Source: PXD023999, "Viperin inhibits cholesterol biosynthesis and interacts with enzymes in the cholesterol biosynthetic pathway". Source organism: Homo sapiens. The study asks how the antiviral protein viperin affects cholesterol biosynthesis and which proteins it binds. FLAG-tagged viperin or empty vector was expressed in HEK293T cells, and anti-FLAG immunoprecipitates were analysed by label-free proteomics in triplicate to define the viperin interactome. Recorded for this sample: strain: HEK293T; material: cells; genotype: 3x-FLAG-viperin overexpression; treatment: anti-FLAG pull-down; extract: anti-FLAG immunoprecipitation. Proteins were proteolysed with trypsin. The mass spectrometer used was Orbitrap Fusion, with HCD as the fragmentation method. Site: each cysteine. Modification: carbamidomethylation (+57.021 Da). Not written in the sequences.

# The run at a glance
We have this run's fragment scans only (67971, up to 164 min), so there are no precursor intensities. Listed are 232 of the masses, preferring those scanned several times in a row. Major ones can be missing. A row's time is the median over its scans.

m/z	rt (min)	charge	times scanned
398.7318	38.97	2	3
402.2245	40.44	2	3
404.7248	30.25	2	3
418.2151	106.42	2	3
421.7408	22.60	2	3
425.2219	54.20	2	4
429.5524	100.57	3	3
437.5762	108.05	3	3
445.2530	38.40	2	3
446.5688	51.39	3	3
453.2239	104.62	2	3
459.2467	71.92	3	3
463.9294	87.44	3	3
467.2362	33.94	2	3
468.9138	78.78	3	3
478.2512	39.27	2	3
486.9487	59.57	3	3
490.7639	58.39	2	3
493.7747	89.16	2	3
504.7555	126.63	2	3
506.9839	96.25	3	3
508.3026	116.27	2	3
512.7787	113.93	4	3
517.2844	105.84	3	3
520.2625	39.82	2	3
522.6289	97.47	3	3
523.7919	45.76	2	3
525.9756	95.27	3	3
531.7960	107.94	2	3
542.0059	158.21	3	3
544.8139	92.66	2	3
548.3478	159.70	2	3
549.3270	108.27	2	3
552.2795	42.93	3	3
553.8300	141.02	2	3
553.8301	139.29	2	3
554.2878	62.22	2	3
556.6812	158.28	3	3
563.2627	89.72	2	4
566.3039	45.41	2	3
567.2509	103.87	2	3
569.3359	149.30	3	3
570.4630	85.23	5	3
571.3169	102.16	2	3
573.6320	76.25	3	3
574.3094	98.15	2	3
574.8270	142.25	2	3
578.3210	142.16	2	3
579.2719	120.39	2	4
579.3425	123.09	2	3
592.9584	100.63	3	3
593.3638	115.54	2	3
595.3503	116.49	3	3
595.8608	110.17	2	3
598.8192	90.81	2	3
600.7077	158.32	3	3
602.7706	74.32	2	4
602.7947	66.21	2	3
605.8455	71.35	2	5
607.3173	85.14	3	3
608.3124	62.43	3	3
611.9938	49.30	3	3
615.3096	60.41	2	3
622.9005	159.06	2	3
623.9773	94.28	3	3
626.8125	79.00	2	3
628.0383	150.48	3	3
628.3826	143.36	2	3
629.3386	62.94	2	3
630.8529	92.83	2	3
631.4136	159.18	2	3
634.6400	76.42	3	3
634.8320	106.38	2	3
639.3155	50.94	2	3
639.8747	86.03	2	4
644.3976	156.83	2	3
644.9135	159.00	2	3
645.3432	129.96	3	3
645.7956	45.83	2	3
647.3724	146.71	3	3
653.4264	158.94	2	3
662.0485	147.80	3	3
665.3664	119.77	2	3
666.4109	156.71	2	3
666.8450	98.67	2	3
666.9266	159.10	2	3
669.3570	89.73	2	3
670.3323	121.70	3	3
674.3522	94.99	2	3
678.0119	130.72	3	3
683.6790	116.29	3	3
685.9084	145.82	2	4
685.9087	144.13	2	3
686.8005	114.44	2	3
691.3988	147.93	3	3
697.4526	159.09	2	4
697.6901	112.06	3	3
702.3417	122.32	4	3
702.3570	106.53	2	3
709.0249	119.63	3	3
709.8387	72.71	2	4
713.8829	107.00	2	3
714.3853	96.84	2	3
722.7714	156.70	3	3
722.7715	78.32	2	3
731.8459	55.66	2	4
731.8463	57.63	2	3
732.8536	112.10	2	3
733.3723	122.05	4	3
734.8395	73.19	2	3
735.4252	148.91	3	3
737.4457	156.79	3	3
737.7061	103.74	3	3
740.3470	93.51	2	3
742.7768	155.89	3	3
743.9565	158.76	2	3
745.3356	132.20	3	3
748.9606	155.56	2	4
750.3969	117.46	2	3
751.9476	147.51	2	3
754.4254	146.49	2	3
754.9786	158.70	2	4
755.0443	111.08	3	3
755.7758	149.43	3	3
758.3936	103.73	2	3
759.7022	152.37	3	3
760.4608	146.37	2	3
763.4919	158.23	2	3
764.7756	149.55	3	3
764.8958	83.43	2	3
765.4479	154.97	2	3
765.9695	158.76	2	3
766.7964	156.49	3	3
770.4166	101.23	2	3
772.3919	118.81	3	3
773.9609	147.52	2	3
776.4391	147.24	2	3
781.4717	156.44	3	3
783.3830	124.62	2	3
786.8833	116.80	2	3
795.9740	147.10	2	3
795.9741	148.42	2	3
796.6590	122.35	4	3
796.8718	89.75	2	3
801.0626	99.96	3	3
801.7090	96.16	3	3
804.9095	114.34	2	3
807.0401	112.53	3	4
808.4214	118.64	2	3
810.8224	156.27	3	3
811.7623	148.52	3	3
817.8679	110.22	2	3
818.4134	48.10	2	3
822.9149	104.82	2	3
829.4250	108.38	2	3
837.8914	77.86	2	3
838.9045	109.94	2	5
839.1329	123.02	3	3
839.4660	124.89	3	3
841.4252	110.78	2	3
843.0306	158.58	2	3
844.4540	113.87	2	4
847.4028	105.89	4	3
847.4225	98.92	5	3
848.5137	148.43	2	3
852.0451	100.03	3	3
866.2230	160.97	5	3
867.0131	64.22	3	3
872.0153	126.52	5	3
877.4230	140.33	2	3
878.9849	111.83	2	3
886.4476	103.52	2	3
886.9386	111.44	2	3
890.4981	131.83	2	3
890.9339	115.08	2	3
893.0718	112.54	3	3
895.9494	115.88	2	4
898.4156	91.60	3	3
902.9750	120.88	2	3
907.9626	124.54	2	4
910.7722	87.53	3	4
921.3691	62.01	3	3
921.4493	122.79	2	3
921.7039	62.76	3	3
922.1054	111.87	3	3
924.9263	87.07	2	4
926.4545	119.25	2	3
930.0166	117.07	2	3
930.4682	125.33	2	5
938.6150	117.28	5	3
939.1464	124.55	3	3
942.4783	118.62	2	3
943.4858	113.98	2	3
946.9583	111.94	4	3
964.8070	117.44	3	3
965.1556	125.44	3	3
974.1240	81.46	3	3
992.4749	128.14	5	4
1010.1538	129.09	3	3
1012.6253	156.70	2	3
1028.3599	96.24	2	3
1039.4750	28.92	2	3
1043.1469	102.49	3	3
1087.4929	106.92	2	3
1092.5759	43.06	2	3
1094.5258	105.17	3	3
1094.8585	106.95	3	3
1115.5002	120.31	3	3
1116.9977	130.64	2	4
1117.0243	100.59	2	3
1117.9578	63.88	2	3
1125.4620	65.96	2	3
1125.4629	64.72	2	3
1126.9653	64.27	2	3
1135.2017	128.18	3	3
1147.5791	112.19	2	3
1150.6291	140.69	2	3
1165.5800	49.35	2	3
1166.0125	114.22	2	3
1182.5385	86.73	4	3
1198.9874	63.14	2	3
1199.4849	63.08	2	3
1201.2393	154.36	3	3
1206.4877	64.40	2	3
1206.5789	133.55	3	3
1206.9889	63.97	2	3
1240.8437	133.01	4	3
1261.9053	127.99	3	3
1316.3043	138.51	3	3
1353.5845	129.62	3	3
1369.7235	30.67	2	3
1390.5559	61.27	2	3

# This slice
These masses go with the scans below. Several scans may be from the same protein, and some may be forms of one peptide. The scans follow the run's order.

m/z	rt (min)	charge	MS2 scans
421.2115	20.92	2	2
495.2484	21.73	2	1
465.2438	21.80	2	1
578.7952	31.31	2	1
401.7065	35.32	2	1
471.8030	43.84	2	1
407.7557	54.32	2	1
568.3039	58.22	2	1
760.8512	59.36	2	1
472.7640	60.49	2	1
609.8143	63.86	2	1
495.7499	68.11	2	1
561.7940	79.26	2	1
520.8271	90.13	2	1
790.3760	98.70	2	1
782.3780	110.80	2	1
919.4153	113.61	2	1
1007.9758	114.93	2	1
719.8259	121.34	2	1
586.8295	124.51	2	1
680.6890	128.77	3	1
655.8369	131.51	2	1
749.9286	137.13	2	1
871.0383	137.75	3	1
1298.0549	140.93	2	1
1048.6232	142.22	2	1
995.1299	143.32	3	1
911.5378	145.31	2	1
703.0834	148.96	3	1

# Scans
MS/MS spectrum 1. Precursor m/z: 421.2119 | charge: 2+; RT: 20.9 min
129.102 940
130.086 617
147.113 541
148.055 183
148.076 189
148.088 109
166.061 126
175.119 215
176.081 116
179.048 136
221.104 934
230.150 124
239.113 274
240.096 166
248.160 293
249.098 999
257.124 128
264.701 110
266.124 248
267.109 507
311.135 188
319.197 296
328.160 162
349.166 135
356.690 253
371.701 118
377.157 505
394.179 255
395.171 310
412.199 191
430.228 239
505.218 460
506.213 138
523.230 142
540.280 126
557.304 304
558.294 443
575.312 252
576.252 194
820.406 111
Interpreted peaks: b2-H2O+ = 249.098, y1-H2O+ = 129.102, y1-NH3+ = 130.086, y1+ = 147.113, b2+ = 267.109, b3-H2O+ = 377.157, b4-H2O+ = 505.218, y5-NH3+ = 558.294, b3+ = 395.171, y5-H2O+ = 557.304, y3+ = 319.197, y2+ = 248.160, a2+ = 239.113, y6++ = 356.690, y5+ = 575.312, HQ internal = 266.124, y4-NH3+ = 430.228, b5-H2O+ = 576.252, QQA internal = 328.160, b4+ = 523.230, QQ internal = 257.124, y2-H2O+ = 230.150
Best match: EHQQATK
Certainty: 99%
From: Ubiquitin carboxyl-terminal hydrolase 15 (USP15, Q9Y4E8)

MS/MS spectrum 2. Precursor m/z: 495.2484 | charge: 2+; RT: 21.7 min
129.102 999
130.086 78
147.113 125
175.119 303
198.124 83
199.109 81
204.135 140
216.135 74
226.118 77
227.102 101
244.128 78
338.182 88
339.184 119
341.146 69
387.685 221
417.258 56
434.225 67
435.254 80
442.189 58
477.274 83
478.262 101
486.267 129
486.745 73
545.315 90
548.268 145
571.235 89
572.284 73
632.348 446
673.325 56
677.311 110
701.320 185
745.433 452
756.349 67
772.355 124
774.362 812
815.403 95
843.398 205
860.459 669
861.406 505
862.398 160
Interpreted peaks: y1-H2O+ = 129.102, y7+ = 774.362, y7++ = 387.685, y5+ = 548.268, y2+ = 204.135, y1+ = 147.113, y6+ = 677.311, PENTE internal = 571.235, b2-H2O+ = 198.124, b2-NH3+ = 199.109, y1-NH3+ = 130.086, b2+ = 216.135, PEN internal = 341.146, y4+ = 434.225, y7-H2O+ = 756.349
Best match: KSPENTEGK
Certainty: 99%
From: High mobility group nucleosome-binding domain-containing protein 3 (HMGN3, Q15651)
Another precursor seems to contribute: RGTEQEAAK, charge 2, m/z 495.26; its peaks: b5+ = 572.284, b6+ = 701.320, b7+ = 772.355, b8+ = 843.398

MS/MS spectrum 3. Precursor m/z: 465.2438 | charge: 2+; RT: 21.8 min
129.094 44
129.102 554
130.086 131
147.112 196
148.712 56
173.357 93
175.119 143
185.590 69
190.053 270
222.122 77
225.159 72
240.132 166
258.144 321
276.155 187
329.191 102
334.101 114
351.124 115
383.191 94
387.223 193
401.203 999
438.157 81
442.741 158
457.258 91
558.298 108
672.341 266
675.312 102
Interpreted peaks: b2+ = 258.144, y6+ = 672.341, b2-H2O+ = 240.132, y1+ = 175.119, y5+ = 558.298, y3+ = 329.191
Best match: EKNTQGPR
Certainty: 99%
From: GTP-binding protein 4 (GTPBP4, Q9BZE4)

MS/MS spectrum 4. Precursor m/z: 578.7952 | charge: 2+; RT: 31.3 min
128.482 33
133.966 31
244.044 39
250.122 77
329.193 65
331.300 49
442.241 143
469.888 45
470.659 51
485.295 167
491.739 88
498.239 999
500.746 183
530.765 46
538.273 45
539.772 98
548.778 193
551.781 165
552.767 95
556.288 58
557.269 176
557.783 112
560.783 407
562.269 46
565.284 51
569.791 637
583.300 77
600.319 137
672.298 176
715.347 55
Interpreted peaks: prec-H2O++ = 569.791, y9++ = 500.746, b5+ = 557.269, b6+ = 672.298, y4+ = 485.295, b4+ = 442.241, y5+ = 600.319, b9++ = 491.739, y5-NH3+ = 583.300, y3+ = 329.193, y6+ = 715.347
Best match: RGLDDDRGPR
Certainty: 99%
From: Eukaryotic translation initiation factor 3 subunit A (EIF3A, Q14152)

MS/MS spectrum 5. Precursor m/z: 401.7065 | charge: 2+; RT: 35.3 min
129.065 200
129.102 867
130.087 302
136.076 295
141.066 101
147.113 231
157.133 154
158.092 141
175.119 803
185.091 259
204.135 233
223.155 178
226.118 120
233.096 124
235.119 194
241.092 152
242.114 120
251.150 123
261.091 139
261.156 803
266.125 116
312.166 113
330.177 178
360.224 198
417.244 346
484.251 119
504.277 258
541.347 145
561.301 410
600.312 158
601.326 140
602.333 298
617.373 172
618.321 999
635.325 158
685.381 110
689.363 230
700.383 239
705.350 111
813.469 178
Interpreted peaks: y8+ = 618.321, y1-H2O+ = 129.102, y3+ = 261.156, y7+ = 561.301, y5+ = 417.244, y1-NH3+ = 130.087, b2+ = 185.091, y6+ = 504.277, y2+ = 204.135, y1+ = 147.113, y9+ = 689.363, AG internal = 129.065, y4+ = 360.224, y8-H2O+ = 600.312, b3+ = 242.114
Best match: (+42.01)-AAGGSGVGGK
Certainty: 99%
From: Ribosome biogenesis protein NOP53 (NOP53, Q9NZM5)

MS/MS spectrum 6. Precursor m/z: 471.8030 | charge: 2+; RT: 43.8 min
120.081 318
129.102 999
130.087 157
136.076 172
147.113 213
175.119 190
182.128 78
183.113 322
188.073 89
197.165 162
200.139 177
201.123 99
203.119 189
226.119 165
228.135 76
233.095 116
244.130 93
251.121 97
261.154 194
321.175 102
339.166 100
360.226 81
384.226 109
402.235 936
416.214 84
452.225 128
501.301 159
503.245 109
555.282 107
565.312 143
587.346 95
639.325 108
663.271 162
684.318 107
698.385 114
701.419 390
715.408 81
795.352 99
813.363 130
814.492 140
Interpreted peaks: y1-H2O+ = 129.102, y4+ = 402.235, y7+ = 701.419, y1+ = 147.113, y2-H2O+ = 200.139, y5+ = 501.301, y1-NH3+ = 130.087, y4-H2O+ = 384.226, y2-NH3+ = 201.123
Best match: KITVVPSAK
Certainty: 99%
From: GTP-binding protein 4 (GTPBP4, Q9BZE4)

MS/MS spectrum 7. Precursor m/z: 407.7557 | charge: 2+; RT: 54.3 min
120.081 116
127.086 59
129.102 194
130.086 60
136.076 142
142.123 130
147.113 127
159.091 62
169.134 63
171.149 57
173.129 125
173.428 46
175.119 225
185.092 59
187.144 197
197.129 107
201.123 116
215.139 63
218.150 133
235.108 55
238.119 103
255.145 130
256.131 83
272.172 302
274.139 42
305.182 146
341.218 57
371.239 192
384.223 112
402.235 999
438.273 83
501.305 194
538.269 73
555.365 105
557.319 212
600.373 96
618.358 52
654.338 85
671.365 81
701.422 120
Relative to scan 6, this peptide measures about 128.09 Da lighter. Shared peaks include scan 6's y1+, y4+, y5+ and y7+.
Interpreted peaks: y4+ = 402.235, a2+ = 187.144, y1-H2O+ = 129.102, y5+ = 501.305, y3+ = 305.182, y2+ = 218.150, y1+ = 147.113, y7+ = 701.422, y2-NH3+ = 201.123, y4-H2O+ = 384.223, b2-H2O+ = 197.129, PSA-H2O internal = 238.119, y6+ = 600.373, PSA internal = 256.131, b2+ = 215.139, y1-NH3+ = 130.086, PS internal = 185.092
Best match: ITVVPSAK
Certainty: 99%
From: GTP-binding protein 4 (GTPBP4, Q9BZE4)

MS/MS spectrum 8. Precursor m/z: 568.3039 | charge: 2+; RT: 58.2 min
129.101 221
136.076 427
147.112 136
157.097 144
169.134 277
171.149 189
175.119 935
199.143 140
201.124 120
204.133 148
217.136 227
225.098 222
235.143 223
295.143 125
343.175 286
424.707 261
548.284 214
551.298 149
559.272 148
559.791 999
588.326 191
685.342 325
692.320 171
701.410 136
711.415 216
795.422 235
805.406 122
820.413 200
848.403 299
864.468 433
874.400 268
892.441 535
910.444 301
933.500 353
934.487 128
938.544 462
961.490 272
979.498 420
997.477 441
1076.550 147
Interpreted peaks: prec-NH3++ = 559.791, y1+ = 175.119, y6+ = 864.468, Imm-Y = 136.076, y7+ = 979.498, a7+ = 933.500, b5+ = 685.342, b6+ = 848.403, b5++ = 343.175, b7+ = 961.490, b6++ = 424.707, b4+ = 548.284, a6+ = 820.413, y4+ = 588.326, y5+ = 701.410
Best match: RDYLHYIR
Certainty: 99%
From: Small ribosomal subunit protein uS17 (RPS11, P62280)

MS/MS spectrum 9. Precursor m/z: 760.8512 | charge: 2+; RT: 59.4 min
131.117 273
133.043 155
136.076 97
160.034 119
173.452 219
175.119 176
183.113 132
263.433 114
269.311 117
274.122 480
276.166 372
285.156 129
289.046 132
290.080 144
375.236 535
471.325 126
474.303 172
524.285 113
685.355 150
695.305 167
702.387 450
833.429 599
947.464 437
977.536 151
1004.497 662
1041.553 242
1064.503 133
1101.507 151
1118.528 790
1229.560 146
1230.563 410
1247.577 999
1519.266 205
Interpreted peaks: y11+ = 1247.577, y10+ = 1118.528, y9+ = 1004.497, y7+ = 833.429, y3+ = 375.236, b2+ = 274.122, y6+ = 702.387, y8+ = 947.464, y11-NH3+ = 1230.563, y2+ = 276.166, y1+ = 175.119, y4+ = 474.303, y12-H2O++ = 695.305, Imm-C(cam) = 133.043, y10-NH3+ = 1101.507, y6-NH3+ = 685.355, y11-H2O+ = 1229.560, CE internal = 290.080
Best match: LCENGNMNNVVTR
Certainty: 99%
From: Ubiquitin carboxyl-terminal hydrolase 15 (USP15, Q9Y4E8)

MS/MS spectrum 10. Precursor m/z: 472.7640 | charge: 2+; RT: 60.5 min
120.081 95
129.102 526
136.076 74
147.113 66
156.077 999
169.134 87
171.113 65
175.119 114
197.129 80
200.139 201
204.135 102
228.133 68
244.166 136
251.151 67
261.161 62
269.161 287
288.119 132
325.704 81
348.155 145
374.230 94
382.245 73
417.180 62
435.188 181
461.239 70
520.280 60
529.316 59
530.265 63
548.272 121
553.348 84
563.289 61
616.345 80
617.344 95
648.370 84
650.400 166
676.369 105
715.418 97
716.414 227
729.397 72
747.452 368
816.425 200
Interpreted peaks: y1-H2O+ = 129.102, y8+ = 816.425, y2+ = 244.166, Imm-Y = 136.076, y7+ = 729.397, y1+ = 147.113
Best match: KSYAGPPPK
Certainty: 90%
From: C2 domain-containing protein 3 (C2CD3, Q4AC94)

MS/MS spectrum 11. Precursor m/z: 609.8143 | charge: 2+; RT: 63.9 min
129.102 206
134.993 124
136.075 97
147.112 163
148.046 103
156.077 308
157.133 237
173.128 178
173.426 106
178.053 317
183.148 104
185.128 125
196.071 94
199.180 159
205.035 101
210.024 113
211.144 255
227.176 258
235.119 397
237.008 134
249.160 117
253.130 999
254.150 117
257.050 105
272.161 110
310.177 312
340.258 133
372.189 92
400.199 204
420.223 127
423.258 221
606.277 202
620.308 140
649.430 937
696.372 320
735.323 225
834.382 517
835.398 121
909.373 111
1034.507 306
Interpreted peaks: y7+ = 834.382, y9+ = 1034.507, a2+ = 157.133, y6+ = 735.323, y1-H2O+ = 129.102, y5+ = 606.277, y1+ = 147.112, b2+ = 185.128, b3-H2O+ = 254.150, b3+ = 272.161, y3-H2O+ = 372.189
Best match: ALSIVESEQDK
Certainty: 99%
From: Superkiller complex protein 3 (SKIC3, Q6PGP7)

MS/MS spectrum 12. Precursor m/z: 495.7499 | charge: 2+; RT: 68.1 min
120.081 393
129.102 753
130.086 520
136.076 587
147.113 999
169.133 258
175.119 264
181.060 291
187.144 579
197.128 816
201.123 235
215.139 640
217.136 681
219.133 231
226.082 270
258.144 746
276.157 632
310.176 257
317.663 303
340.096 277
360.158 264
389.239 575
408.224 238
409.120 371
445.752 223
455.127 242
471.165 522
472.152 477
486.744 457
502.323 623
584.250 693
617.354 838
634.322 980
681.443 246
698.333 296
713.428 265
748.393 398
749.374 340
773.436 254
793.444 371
Interpreted peaks: y1+ = 147.113, y5+ = 617.354, y1-H2O+ = 129.102, y2-H2O+ = 258.144, b5-H2O+ = 584.250, y2+ = 276.157, y4+ = 502.323, y3+ = 389.239, b4-H2O+ = 471.165, y1-NH3+ = 130.086, b4-NH3+ = 472.152, prec-H2O++ = 486.744, y6+ = 748.393, b2-NH3+ = 226.082, MDL internal = 360.158
Best match: QNMDLLEK
Certainty: 99%
From: TBC1 domain family member 4 (TBC1D4, O60343)

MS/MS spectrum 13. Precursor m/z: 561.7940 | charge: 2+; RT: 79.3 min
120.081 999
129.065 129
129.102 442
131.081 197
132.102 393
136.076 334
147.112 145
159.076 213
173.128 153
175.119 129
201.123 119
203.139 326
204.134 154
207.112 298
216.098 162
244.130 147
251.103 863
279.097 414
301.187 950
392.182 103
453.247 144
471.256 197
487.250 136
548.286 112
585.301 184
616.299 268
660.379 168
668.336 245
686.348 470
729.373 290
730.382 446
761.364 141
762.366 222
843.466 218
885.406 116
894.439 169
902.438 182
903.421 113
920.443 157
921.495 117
Interpreted peaks: Imm-F = 120.081, b7+ = 686.348, y1+ = 132.102, y2+ = 203.139, b7-H2O+ = 668.336, b5+ = 471.256, b6+ = 585.301, b9-H2O+ = 902.438, a3+ = 216.098, b9+ = 920.443, b5-H2O+ = 453.247, b2+ = 129.065, b9-NH3+ = 903.421
Best match: GADKVNTFSAL
Certainty: 99%
From: ATPase GET3 (GET3, O43681)

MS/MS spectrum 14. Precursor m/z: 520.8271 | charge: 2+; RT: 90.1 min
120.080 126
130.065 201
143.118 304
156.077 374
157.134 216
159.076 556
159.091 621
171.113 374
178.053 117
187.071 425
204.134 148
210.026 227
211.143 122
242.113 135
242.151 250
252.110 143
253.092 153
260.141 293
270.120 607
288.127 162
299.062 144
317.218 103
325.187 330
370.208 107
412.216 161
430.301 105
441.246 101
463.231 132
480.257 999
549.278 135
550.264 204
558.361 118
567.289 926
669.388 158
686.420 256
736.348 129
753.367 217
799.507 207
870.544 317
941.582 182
Interpreted peaks: b2+ = 171.113, y8+ = 870.544, a2+ = 143.118, y6+ = 686.420, b3+ = 242.151, y7+ = 799.507, y9+ = 941.582, y6-NH3+ = 669.388, y2+ = 204.134, y5+ = 558.361, IQQ internal = 370.208, y4+ = 430.301, y3+ = 317.218, AIQQ internal = 441.246
Best match: VAAIQQILGK
Certainty: 99%
From: Superkiller complex protein 3 (SKIC3, Q6PGP7)

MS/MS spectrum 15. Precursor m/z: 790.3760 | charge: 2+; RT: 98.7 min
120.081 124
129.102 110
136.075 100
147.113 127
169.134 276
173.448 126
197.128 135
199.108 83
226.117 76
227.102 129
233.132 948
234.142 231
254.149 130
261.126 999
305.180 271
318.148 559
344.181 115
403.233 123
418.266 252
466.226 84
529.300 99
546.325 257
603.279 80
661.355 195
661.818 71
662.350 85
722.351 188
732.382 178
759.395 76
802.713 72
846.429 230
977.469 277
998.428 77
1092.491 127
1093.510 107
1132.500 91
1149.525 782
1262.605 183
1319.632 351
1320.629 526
Interpreted peaks: b2+ = 261.126, a2+ = 233.132, y11+ = 1149.525, b3+ = 318.148, y13+ isotope = 1320.629, y13+ = 1319.632, y9+ = 977.469, y3+ = 305.180, y5+ = 546.325, y4+ = 418.266, y2+ = 234.142, y8+ = 846.429, y6+ = 661.355, y12+ = 1262.605, y7+ = 732.382, b2-CH4SO+ = 197.128, b3-CH4SO+ = 254.149, y1+ = 147.113, y10+ = 1092.491, y1-H2O+ = 129.102, y5-NH3+ = 529.300, y11-NH3+ = 1132.500, b6+ = 603.279
Best match: M(+15.99)LGLGDMNADQLASK
Certainty: 99%
From: ATPase GET3 (GET3, O43681)

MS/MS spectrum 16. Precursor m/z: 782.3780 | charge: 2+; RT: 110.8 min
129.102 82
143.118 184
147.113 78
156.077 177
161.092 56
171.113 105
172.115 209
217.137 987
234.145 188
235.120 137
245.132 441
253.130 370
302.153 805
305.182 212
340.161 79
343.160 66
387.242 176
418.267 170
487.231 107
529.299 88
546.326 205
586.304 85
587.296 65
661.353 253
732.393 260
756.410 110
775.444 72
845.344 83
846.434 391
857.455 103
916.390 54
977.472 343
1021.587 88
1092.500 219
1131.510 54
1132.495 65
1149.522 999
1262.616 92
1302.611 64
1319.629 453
Against scan 15, this peptide measures about 16.00 Da lighter. Recurring here: that scan's y6+, y7+, y8+, y9+, y10+, y11+, y12+ and y13+. Moved by the same mass: that scan's b2+ to 245.132, b3+ to 302.153.
Interpreted peaks: y11+ = 1149.522, a2+ = 217.137, b3+ = 302.153, y13+ = 1319.629, b2+ = 245.132, y8+ = 846.434, y9+ = 977.472, y7+ = 732.393, y6+ = 661.353, y10+ = 1092.500, y3+ = 305.182, y5+ = 546.326, y2+ = 234.145, LG-CO internal = 143.118, y4+ = 418.267, LG internal = 171.113, y12+ = 1262.616, y5-NH3+ = 529.299, y1-H2O+ = 129.102, y1+ = 147.113, GLGD internal = 343.160, y11-NH3+ = 1132.495, y13-NH3+ = 1302.611, y11-H2O+ = 1131.510
Best match: MLGLGDMNADQLASK
Certainty: 99%
From: ATPase GET3 (GET3, O43681)

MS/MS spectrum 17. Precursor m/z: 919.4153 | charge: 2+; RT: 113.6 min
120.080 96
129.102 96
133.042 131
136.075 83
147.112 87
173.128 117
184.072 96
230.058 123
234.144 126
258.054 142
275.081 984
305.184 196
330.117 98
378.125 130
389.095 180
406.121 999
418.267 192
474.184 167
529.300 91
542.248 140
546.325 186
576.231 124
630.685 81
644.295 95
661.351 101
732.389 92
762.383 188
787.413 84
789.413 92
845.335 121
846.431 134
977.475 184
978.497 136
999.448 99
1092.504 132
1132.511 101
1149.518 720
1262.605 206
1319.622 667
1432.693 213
Relative to scan 16, the neutral mass is about 274.07 Da heavier. Recurring here: scan 16's y6+, y7+, y8+, y9+, y10+, y11+, y12+ and y13+. Moved by the same mass: that scan's b3+ to 576.231 (b5+ here).
Interpreted peaks: b3+ = 406.121, b2+ = 275.081, y11+ = 1149.518, y13+ = 1319.622, y14+ = 1432.693, y12+ = 1262.605, y3+ = 305.184, y4+ = 418.267, y5+ = 546.325, y9+ = 977.475, b3-NH3+ = 389.095, b2-NH3+ = 258.054, y8+ = 846.431, y10+ = 1092.504, a1+ = 133.042, a3+ = 378.125, y2+ = 234.144, b5+ = 576.231, y6+ = 661.351, y1-H2O+ = 129.102, y7+ = 732.389, y5-NH3+ = 529.300, y1+ = 147.112
Best match: CNMLGLGDMNADQLASK
Certainty: 99%
From: ATPase GET3 (GET3, O43681)

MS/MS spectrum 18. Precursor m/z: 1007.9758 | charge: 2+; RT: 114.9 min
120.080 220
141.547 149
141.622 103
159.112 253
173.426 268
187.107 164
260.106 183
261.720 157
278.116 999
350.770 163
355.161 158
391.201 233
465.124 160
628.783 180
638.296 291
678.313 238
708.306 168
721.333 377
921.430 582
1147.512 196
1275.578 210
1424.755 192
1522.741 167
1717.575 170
Interpreted peaks: y2+ = 278.116, b8+ = 921.430, b11++ = 638.296, a2+ = 159.112, b6+ = 678.313, y3+ = 391.201, Imm-F = 120.080, b11+ = 1275.578, b10+ = 1147.512, y2-H2O+ = 260.106, b2+ = 187.107, PEQ internal = 355.161
Best match: SVSEQFKDPEQTTFICV
Certainty: 90%
From: ATPase GET3 (GET3, O43681)

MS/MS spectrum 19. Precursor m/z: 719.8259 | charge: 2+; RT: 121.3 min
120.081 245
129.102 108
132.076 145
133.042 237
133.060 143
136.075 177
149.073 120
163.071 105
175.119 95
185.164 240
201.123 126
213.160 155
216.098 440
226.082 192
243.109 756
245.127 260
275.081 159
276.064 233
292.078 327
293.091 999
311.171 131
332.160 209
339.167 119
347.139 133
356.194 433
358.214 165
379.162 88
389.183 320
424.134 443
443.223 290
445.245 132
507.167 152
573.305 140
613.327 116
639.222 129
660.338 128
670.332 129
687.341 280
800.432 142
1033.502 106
Interpreted peaks: y2+ = 293.091, b2+ = 243.109, y3+ = 424.134, SQ internal = 216.098, b3+ = 356.194, MC internal = 292.078, b4+ = 443.223, b6+ = 687.341, PF internal = 245.127, Imm-F = 120.081, Imm-C(cam) = 133.042, y2-NH3+ = 276.064, SPF internal = 332.160, b2-NH3+ = 226.082, PFI internal = 358.214, y2-H2O+ = 275.081, SQMC internal = 507.167, y1+ = 133.060, b7+ = 800.432, PFISQ internal = 573.305, SQM internal = 347.139, ISPF internal = 445.245, y5+ = 639.222, b6-NH3+ = 670.332, IS internal = 201.123, b3-NH3+ = 339.167
Best match: NQISPFISQMCN
Certainty: 99%
From: ATPase GET3 (GET3, O43681)

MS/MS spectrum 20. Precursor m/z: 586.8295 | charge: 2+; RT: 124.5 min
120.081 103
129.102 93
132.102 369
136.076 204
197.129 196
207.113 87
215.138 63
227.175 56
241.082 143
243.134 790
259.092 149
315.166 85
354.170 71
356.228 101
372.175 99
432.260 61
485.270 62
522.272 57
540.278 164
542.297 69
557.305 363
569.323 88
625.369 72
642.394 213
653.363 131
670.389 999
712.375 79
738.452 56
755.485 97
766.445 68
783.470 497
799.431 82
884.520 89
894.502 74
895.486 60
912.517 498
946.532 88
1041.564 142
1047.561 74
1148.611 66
Interpreted peaks: b7+ = 670.389, y2-H2O+ = 243.134, b9+ = 912.517, b8+ = 783.470, y1+ = 132.102, b6+ = 557.305, a7+ = 642.394, b6-NH3+ = 540.278, EE internal = 259.092, EE-H2O internal = 241.082, b10+ = 1041.564, b7-NH3+ = 653.363, b4+ = 356.228, y3-H2O+ = 372.175, a9+ = 884.520, ISN internal = 315.166, b9-H2O+ = 894.502, b8-NH3+ = 766.445, b9-NH3+ = 895.486, IL internal = 227.175
Best match: KGGISNILEEL
Certainty: 99%
From: T-complex protein 1 subunit delta (CCT4, P50991)

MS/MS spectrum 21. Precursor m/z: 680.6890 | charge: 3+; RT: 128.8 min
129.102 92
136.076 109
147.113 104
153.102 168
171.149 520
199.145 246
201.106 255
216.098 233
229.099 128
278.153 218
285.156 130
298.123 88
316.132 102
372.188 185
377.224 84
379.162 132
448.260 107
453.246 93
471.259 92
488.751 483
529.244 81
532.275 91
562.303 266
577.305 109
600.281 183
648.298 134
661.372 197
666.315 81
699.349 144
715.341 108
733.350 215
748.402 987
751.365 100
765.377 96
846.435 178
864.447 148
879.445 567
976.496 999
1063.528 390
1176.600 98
Interpreted peaks: y9+ = 976.496, y7+ = 748.402, y8+ = 879.445, a2+ = 171.149, y9++ = 488.751, y10+ = 1063.528, y5+ = 562.303, PM-CO internal = 201.106, b2+ = 199.145, SQ internal = 216.098, y2+ = 278.153, b7-H2O+ = 733.350, y6+ = 661.372, SVNA internal = 372.188, PMSVNA internal = 600.281, b8-H2O+ = 846.435, b8+ = 864.447, SQY internal = 379.162, VNA internal = 285.156, PM internal = 229.099, Imm-Y = 136.076, b5+ = 577.305, y4+ = 448.260, y1+ = 147.113, SPM internal = 316.132, b7+ = 751.365, y11+ = 1176.600, y1-H2O+ = 129.102, y10++ = 532.275, SPM-H2O internal = 298.123, y3+ = 377.224, PMSVN internal = 529.244
Best match: VVSQYSSLLSPMSVNAVMK
Certainty: 99%
From: T-complex protein 1 subunit delta (CCT4, P50991)

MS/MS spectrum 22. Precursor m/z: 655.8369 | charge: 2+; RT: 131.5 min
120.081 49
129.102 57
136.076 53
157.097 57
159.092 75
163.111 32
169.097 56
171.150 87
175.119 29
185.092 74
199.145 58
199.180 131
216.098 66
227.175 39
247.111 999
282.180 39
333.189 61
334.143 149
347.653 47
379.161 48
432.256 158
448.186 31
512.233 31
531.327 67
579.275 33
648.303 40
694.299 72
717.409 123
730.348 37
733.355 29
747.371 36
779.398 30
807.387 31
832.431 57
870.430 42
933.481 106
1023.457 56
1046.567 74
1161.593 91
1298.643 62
Against scan 21, this peptide measures about 729.39 Da lighter. Shared peaks include that scan's b2+. Shifted by that mass: scan 21's y9+ to 247.111 (y2+ here), y10+ to 334.143 (y3+ here).
Interpreted peaks: y2+ = 247.111, y3+ = 334.143, LL-CO internal = 199.180, b11+ = 1161.593, a2+ = 171.150, SP internal = 185.092, b10-H2O+ = 1046.567, SQ internal = 216.098, b2+ = 199.145, SP-CO internal = 157.097, Imm-Y = 136.076, SQY internal = 379.161, LL internal = 227.175, b7-H2O+ = 733.355
Best match: VVSQYSSLLSPM
Certainty: 75%
Other possibilities: something else 25%
From: T-complex protein 1 subunit delta (CCT4, P50991), if the peptide is right

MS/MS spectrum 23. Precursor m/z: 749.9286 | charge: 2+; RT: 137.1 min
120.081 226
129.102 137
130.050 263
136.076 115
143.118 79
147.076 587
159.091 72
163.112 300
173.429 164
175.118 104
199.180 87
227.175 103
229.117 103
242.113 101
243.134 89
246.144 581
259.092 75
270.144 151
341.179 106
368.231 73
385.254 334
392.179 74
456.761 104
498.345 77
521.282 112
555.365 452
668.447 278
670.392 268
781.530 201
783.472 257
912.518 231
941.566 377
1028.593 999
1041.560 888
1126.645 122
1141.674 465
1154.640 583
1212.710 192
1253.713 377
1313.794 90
Against scan 20, the neutral mass is about 326.20 Da heavier. The peaks in common include scan 20's b7+, b8+, b9+ and b10+.
Interpreted peaks: b10+ = 1041.560, y1+ = 147.076, b11+ = 1154.640, y2+ = 246.144, b12+ = 1253.713, b7+ = 670.392, y1-NH3+ = 130.050, b8+ = 783.472, b9+ = 912.518, a11+ = 1126.645, b10++ = 521.282, b9++ = 456.761, y2-NH3+ = 229.117, IL internal = 227.175, LE internal = 243.134, IL-CO internal = 199.180, EE internal = 259.092
Best match: KGGISNILEELVVQ
Certainty: 99%
From: T-complex protein 1 subunit delta (CCT4, P50991)

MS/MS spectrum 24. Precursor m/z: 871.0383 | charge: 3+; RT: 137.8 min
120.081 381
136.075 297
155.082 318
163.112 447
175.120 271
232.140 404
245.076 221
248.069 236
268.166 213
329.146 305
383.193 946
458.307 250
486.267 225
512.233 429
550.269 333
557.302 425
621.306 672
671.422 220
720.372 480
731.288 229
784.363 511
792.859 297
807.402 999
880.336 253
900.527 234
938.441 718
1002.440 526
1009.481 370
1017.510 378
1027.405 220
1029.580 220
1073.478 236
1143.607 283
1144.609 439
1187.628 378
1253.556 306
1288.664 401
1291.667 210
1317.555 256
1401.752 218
Interpreted peaks: y7-CH4SO+ = 807.402, PGID internal = 383.193, y8-CH4SO+ = 938.441, y5+ = 621.306, y8+ = 1002.440, y6+ = 784.363, y6-CH4SO+ = 720.372, PGIDE internal = 512.233, Imm-F = 120.081, y9-CH4SO+ = 1009.481, y4+ = 550.269, y11-CH4SO+ = 1253.556, QEA internal = 329.146, Imm-Y = 136.075, y14++ = 792.859, y1+ = 175.120, y11+ = 1317.555, b8+ = 880.336, y9+ = 1073.478, y4-CH4SO+ = 486.267, b2-H2O+ = 245.076, b9+ = 1027.405, PGI internal = 268.166
Best match: MMQEAMSAFPGIDEAMSYAEVM(+15.99)R
Certainty: 90%
From: ATPase GET3 (GET3, O43681)

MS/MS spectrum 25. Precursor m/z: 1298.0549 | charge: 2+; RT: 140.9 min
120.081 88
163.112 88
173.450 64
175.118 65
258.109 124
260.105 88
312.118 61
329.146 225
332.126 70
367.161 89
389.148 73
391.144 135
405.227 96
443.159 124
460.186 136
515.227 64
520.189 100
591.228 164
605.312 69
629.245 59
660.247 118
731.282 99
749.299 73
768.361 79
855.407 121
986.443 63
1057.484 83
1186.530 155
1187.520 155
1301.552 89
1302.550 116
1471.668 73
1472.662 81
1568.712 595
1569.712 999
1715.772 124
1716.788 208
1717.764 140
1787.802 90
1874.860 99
Relative to scan 24, this peptide measures about 16.00 Da lighter. The peaks in common include scan 24's y1+. Shifted by that mass: that scan's y5+ to 605.312, y6+ to 768.361, y8+ to 986.443, y9+ to 1057.484, y11+ to 1301.552.
Interpreted peaks: y14+ isotope = 1569.712, y14+ = 1568.712, QEA internal = 329.146, y15+ isotope = 1716.788, b5+ = 591.228, y10+ = 1186.530, MQEA internal = 460.186, b3+ = 391.144, y15+ = 1715.772, y7+ = 855.407, y11+ isotope = 1302.550, b4+ = 520.189, y3+ = 405.227, y11+ = 1301.552, Imm-F = 120.081, y9+ = 1057.484, y13+ isotope = 1472.662, y6+ = 768.361, MQE internal = 389.148, y13+ = 1471.668, EAM internal = 332.126, y5+ = 605.312, y1+ = 175.118, y8+ = 986.443
Best match: MMQEAMSAFPGIDEAMSYAEVMR
Certainty: 99%
From: ATPase GET3 (GET3, O43681)

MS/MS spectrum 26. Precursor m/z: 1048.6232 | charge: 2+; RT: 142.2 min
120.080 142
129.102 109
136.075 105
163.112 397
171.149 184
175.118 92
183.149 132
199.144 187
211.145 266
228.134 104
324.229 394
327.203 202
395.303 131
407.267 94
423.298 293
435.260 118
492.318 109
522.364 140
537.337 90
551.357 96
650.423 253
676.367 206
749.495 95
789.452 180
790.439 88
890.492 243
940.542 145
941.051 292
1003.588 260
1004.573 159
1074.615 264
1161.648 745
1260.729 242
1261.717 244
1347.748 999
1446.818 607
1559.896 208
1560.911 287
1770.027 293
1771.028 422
Interpreted peaks: y13+ = 1347.748, y11+ = 1161.648, y14+ = 1446.818, y17+ isotope = 1771.028, PLL internal = 324.229, PLLV internal = 423.298, y17+ = 1770.027, y18-NH3++ = 941.051, y15+ isotope = 1560.911, PL internal = 211.145, y10+ = 1074.615, y9+ = 1003.588, b6+ = 650.423, y8+ = 890.492, y12+ = 1260.729, y15+ = 1559.896, y6+ = 676.367, b3+ = 327.203, b2+ = 199.144, a2+ = 171.149, y7+ = 789.452, y18-H2O++ = 940.542, PL-CO internal = 183.149, VQ internal = 228.134, b7+ = 749.495, y1+ = 175.118, b5+ = 537.337
Best match: VVQPLLVSVSALTLATETVR
Certainty: 99%
From: T-complex protein 1 subunit delta (CCT4, P50991)

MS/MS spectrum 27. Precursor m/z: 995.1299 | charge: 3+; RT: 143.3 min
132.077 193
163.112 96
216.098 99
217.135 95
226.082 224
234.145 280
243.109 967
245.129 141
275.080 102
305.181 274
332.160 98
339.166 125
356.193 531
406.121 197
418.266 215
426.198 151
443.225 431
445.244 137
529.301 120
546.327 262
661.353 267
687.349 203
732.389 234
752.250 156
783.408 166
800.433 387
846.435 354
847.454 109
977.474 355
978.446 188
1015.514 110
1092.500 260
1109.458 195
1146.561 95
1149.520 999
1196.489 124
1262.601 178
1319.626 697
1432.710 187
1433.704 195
Compared with scan 17, the neutral mass is about 1145.55 Da heavier. Recurring here: that scan's y7+, y8+, y9+, y10+, y11+, y12+, y13+ and y14+.
Interpreted peaks: y11+ = 1149.520, b2+ = 243.109, y13+ = 1319.626, b3+ = 356.193, b4+ = 443.225, b7+ = 800.433, y9+ = 977.474, y8+ = 846.435, y2+ = 234.145, y3+ = 305.181, y6+ = 661.353, y5+ = 546.327, y10+ = 1092.500, y7+ = 732.389, b2-NH3+ = 226.082, y4+ = 418.266, b6+ = 687.349, MCN internal = 406.121, y14+ isotope = 1433.704, y14+ = 1432.710, y12+ = 1262.601, b7-NH3+ = 783.408, b4-NH3+ = 426.198, PF internal = 245.129, ISPF internal = 445.244, b3-NH3+ = 339.166, y5-NH3+ = 529.301, b9+ = 1015.514, CN internal = 275.080, SQ internal = 216.098, SPF internal = 332.160, b10+ = 1146.561, PF-CO internal = 217.135
Best match: NQISPFISQMCNMLGLGDMNADQLASK
Certainty: 99%
From: ATPase GET3 (GET3, O43681)

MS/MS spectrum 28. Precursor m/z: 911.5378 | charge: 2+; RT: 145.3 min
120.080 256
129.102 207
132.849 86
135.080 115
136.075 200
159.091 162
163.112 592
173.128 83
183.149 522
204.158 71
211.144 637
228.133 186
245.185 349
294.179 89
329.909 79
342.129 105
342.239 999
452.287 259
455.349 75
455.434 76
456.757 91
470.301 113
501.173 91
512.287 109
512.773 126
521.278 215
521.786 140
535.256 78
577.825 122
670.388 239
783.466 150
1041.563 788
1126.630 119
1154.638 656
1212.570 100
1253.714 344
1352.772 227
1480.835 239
Compared with scan 23, the neutral mass is about 323.22 Da heavier. Shared peaks include scan 23's b7+, b8+, b9++, b10+, b10++, b11+ and b12+. Shifted by that mass: scan 23's y1+ to 470.301 (y4+ here).
Interpreted peaks: y3+ = 342.239, b10+ = 1041.563, b11+ = 1154.638, PL internal = 211.144, PL-CO internal = 183.149, y2+ = 245.185, b12+ = 1253.714, y4-H2O+ = 452.287, b14+ = 1480.835, b7+ = 670.388, b13+ = 1352.772, b10++ = 521.278, NI internal = 228.133, b8+ = 783.466, b10-NH3++ = 512.773, b11++ = 577.825, y4+ = 470.301, b10-H2O++ = 512.287, b9++ = 456.757
Best match: KGGISNILEELVVQPLL
Certainty: 99%
From: T-complex protein 1 subunit delta (CCT4, P50991)

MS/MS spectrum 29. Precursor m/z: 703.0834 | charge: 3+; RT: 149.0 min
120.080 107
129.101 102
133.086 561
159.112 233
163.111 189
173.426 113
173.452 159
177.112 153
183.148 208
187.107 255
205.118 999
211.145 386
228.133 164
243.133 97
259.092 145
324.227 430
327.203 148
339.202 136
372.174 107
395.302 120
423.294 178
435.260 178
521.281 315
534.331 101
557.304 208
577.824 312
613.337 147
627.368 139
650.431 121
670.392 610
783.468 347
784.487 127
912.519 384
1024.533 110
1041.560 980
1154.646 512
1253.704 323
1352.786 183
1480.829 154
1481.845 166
Relative to scan 28, the neutral mass is about 285.17 Da heavier. Shared peaks include that scan's b8+, b10+, b10++, b11+, b11++, b12+, b13+ and b14+.
Interpreted peaks: y2+ = 205.118, b10+ = 1041.560, b7+ = 670.392, b11+ = 1154.646, PLL internal = 324.227, PL internal = 211.145, b9+ = 912.519, b8+ = 783.468, b12+ = 1253.704, b10++ = 521.281, b11++ = 577.824, y2-H2O+ = 187.107, b6+ = 557.304, PL-CO internal = 183.148, b13+ = 1352.786, PLLV internal = 423.294, NI internal = 228.133, b14+ = 1480.829, VVQ internal = 327.203, EE internal = 259.092, b12++ = 627.368, b4-NH3+ = 339.202, b10-NH3+ = 1024.533, LEE internal = 372.174, LE internal = 243.133
Best match: KGGISNILEELVVQPLLVSV
Certainty: 99%
From: T-complex protein 1 subunit delta (CCT4, P50991)

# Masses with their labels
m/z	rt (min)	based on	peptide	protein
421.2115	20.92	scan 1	EHQQATK	USP15
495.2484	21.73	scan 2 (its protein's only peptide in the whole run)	KSPENTEGK	HMGN3 (rests on one peptide)
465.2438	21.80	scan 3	EKNTQGPR	GTPBP4
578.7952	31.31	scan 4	RGLDDDRGPR	EIF3A
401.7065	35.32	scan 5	(+42.01)-AAGGSGVGGK	NOP53
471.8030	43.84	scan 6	KITVVPSAK	GTPBP4
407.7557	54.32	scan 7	ITVVPSAK	GTPBP4
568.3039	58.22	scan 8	RDYLHYIR	RPS11
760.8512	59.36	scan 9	LCENGNMNNVVTR	USP15
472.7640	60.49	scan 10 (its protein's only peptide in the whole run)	KSYAGPPPK	C2CD3 (rests on one peptide)
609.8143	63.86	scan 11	ALSIVESEQDK	SKIC3
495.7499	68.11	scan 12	QNMDLLEK	TBC1D4
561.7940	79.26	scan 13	GADKVNTFSAL	GET3
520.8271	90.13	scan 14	VAAIQQILGK	SKIC3
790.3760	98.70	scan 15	M(+15.99)LGLGDMNADQLASK	GET3
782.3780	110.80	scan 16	MLGLGDMNADQLASK	GET3
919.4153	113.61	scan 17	CNMLGLGDMNADQLASK	GET3
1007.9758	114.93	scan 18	SVSEQFKDPEQTTFICV	GET3
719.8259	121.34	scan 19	NQISPFISQMCN	GET3
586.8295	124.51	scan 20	KGGISNILEEL	CCT4
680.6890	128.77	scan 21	VVSQYSSLLSPMSVNAVMK	CCT4
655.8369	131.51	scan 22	VVSQYSSLLSPM (uncertain)	CCT4, if the peptide is right
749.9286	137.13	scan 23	KGGISNILEELVVQ	CCT4
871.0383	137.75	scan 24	MMQEAMSAFPGIDEAMSYAEVM(+15.99)R	GET3
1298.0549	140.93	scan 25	MMQEAMSAFPGIDEAMSYAEVMR	GET3
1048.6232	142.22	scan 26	VVQPLLVSVSALTLATETVR	CCT4
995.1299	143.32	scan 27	NQISPFISQMCNMLGLGDMNADQLASK	GET3
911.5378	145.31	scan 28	KGGISNILEELVVQPLL	CCT4
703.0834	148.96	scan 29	KGGISNILEELVVQPLLVSV	CCT4

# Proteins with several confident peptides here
- Scans 1 and 9: 2 peptides of Ubiquitin carboxyl-terminal hydrolase 15 (USP15, Q9Y4E8). These scans cover residues 138-150 and 814-820 of its 981 residues.
- Scans 3, 6 and 7: 3 peptides of GTP-binding protein 4 (GTPBP4, Q9BZE4). These scans cover residues 8-16 and 500-507 of its 634 residues.
- Scans 11 and 14: 2 peptides of Superkiller complex protein 3 (SKIC3, Q6PGP7). These scans cover residues 638-647 and 1077-1087 of its 1564 residues.
- Scans 13, 15, 16, 17, 18, 19, 24, 25 and 27: 7 peptides of ATPase GET3 (GET3, O43681). These scans cover residues 131-153, 195-221, 231-247 and 327-337 of its 348 residues.
- Scans 20, 21, 23, 26, 28 and 29: 6 peptides of T-complex protein 1 subunit delta (CCT4, P50991). These scans cover residues 175-193 and 497-527 of its 539 residues. Scan 22 may belong here too.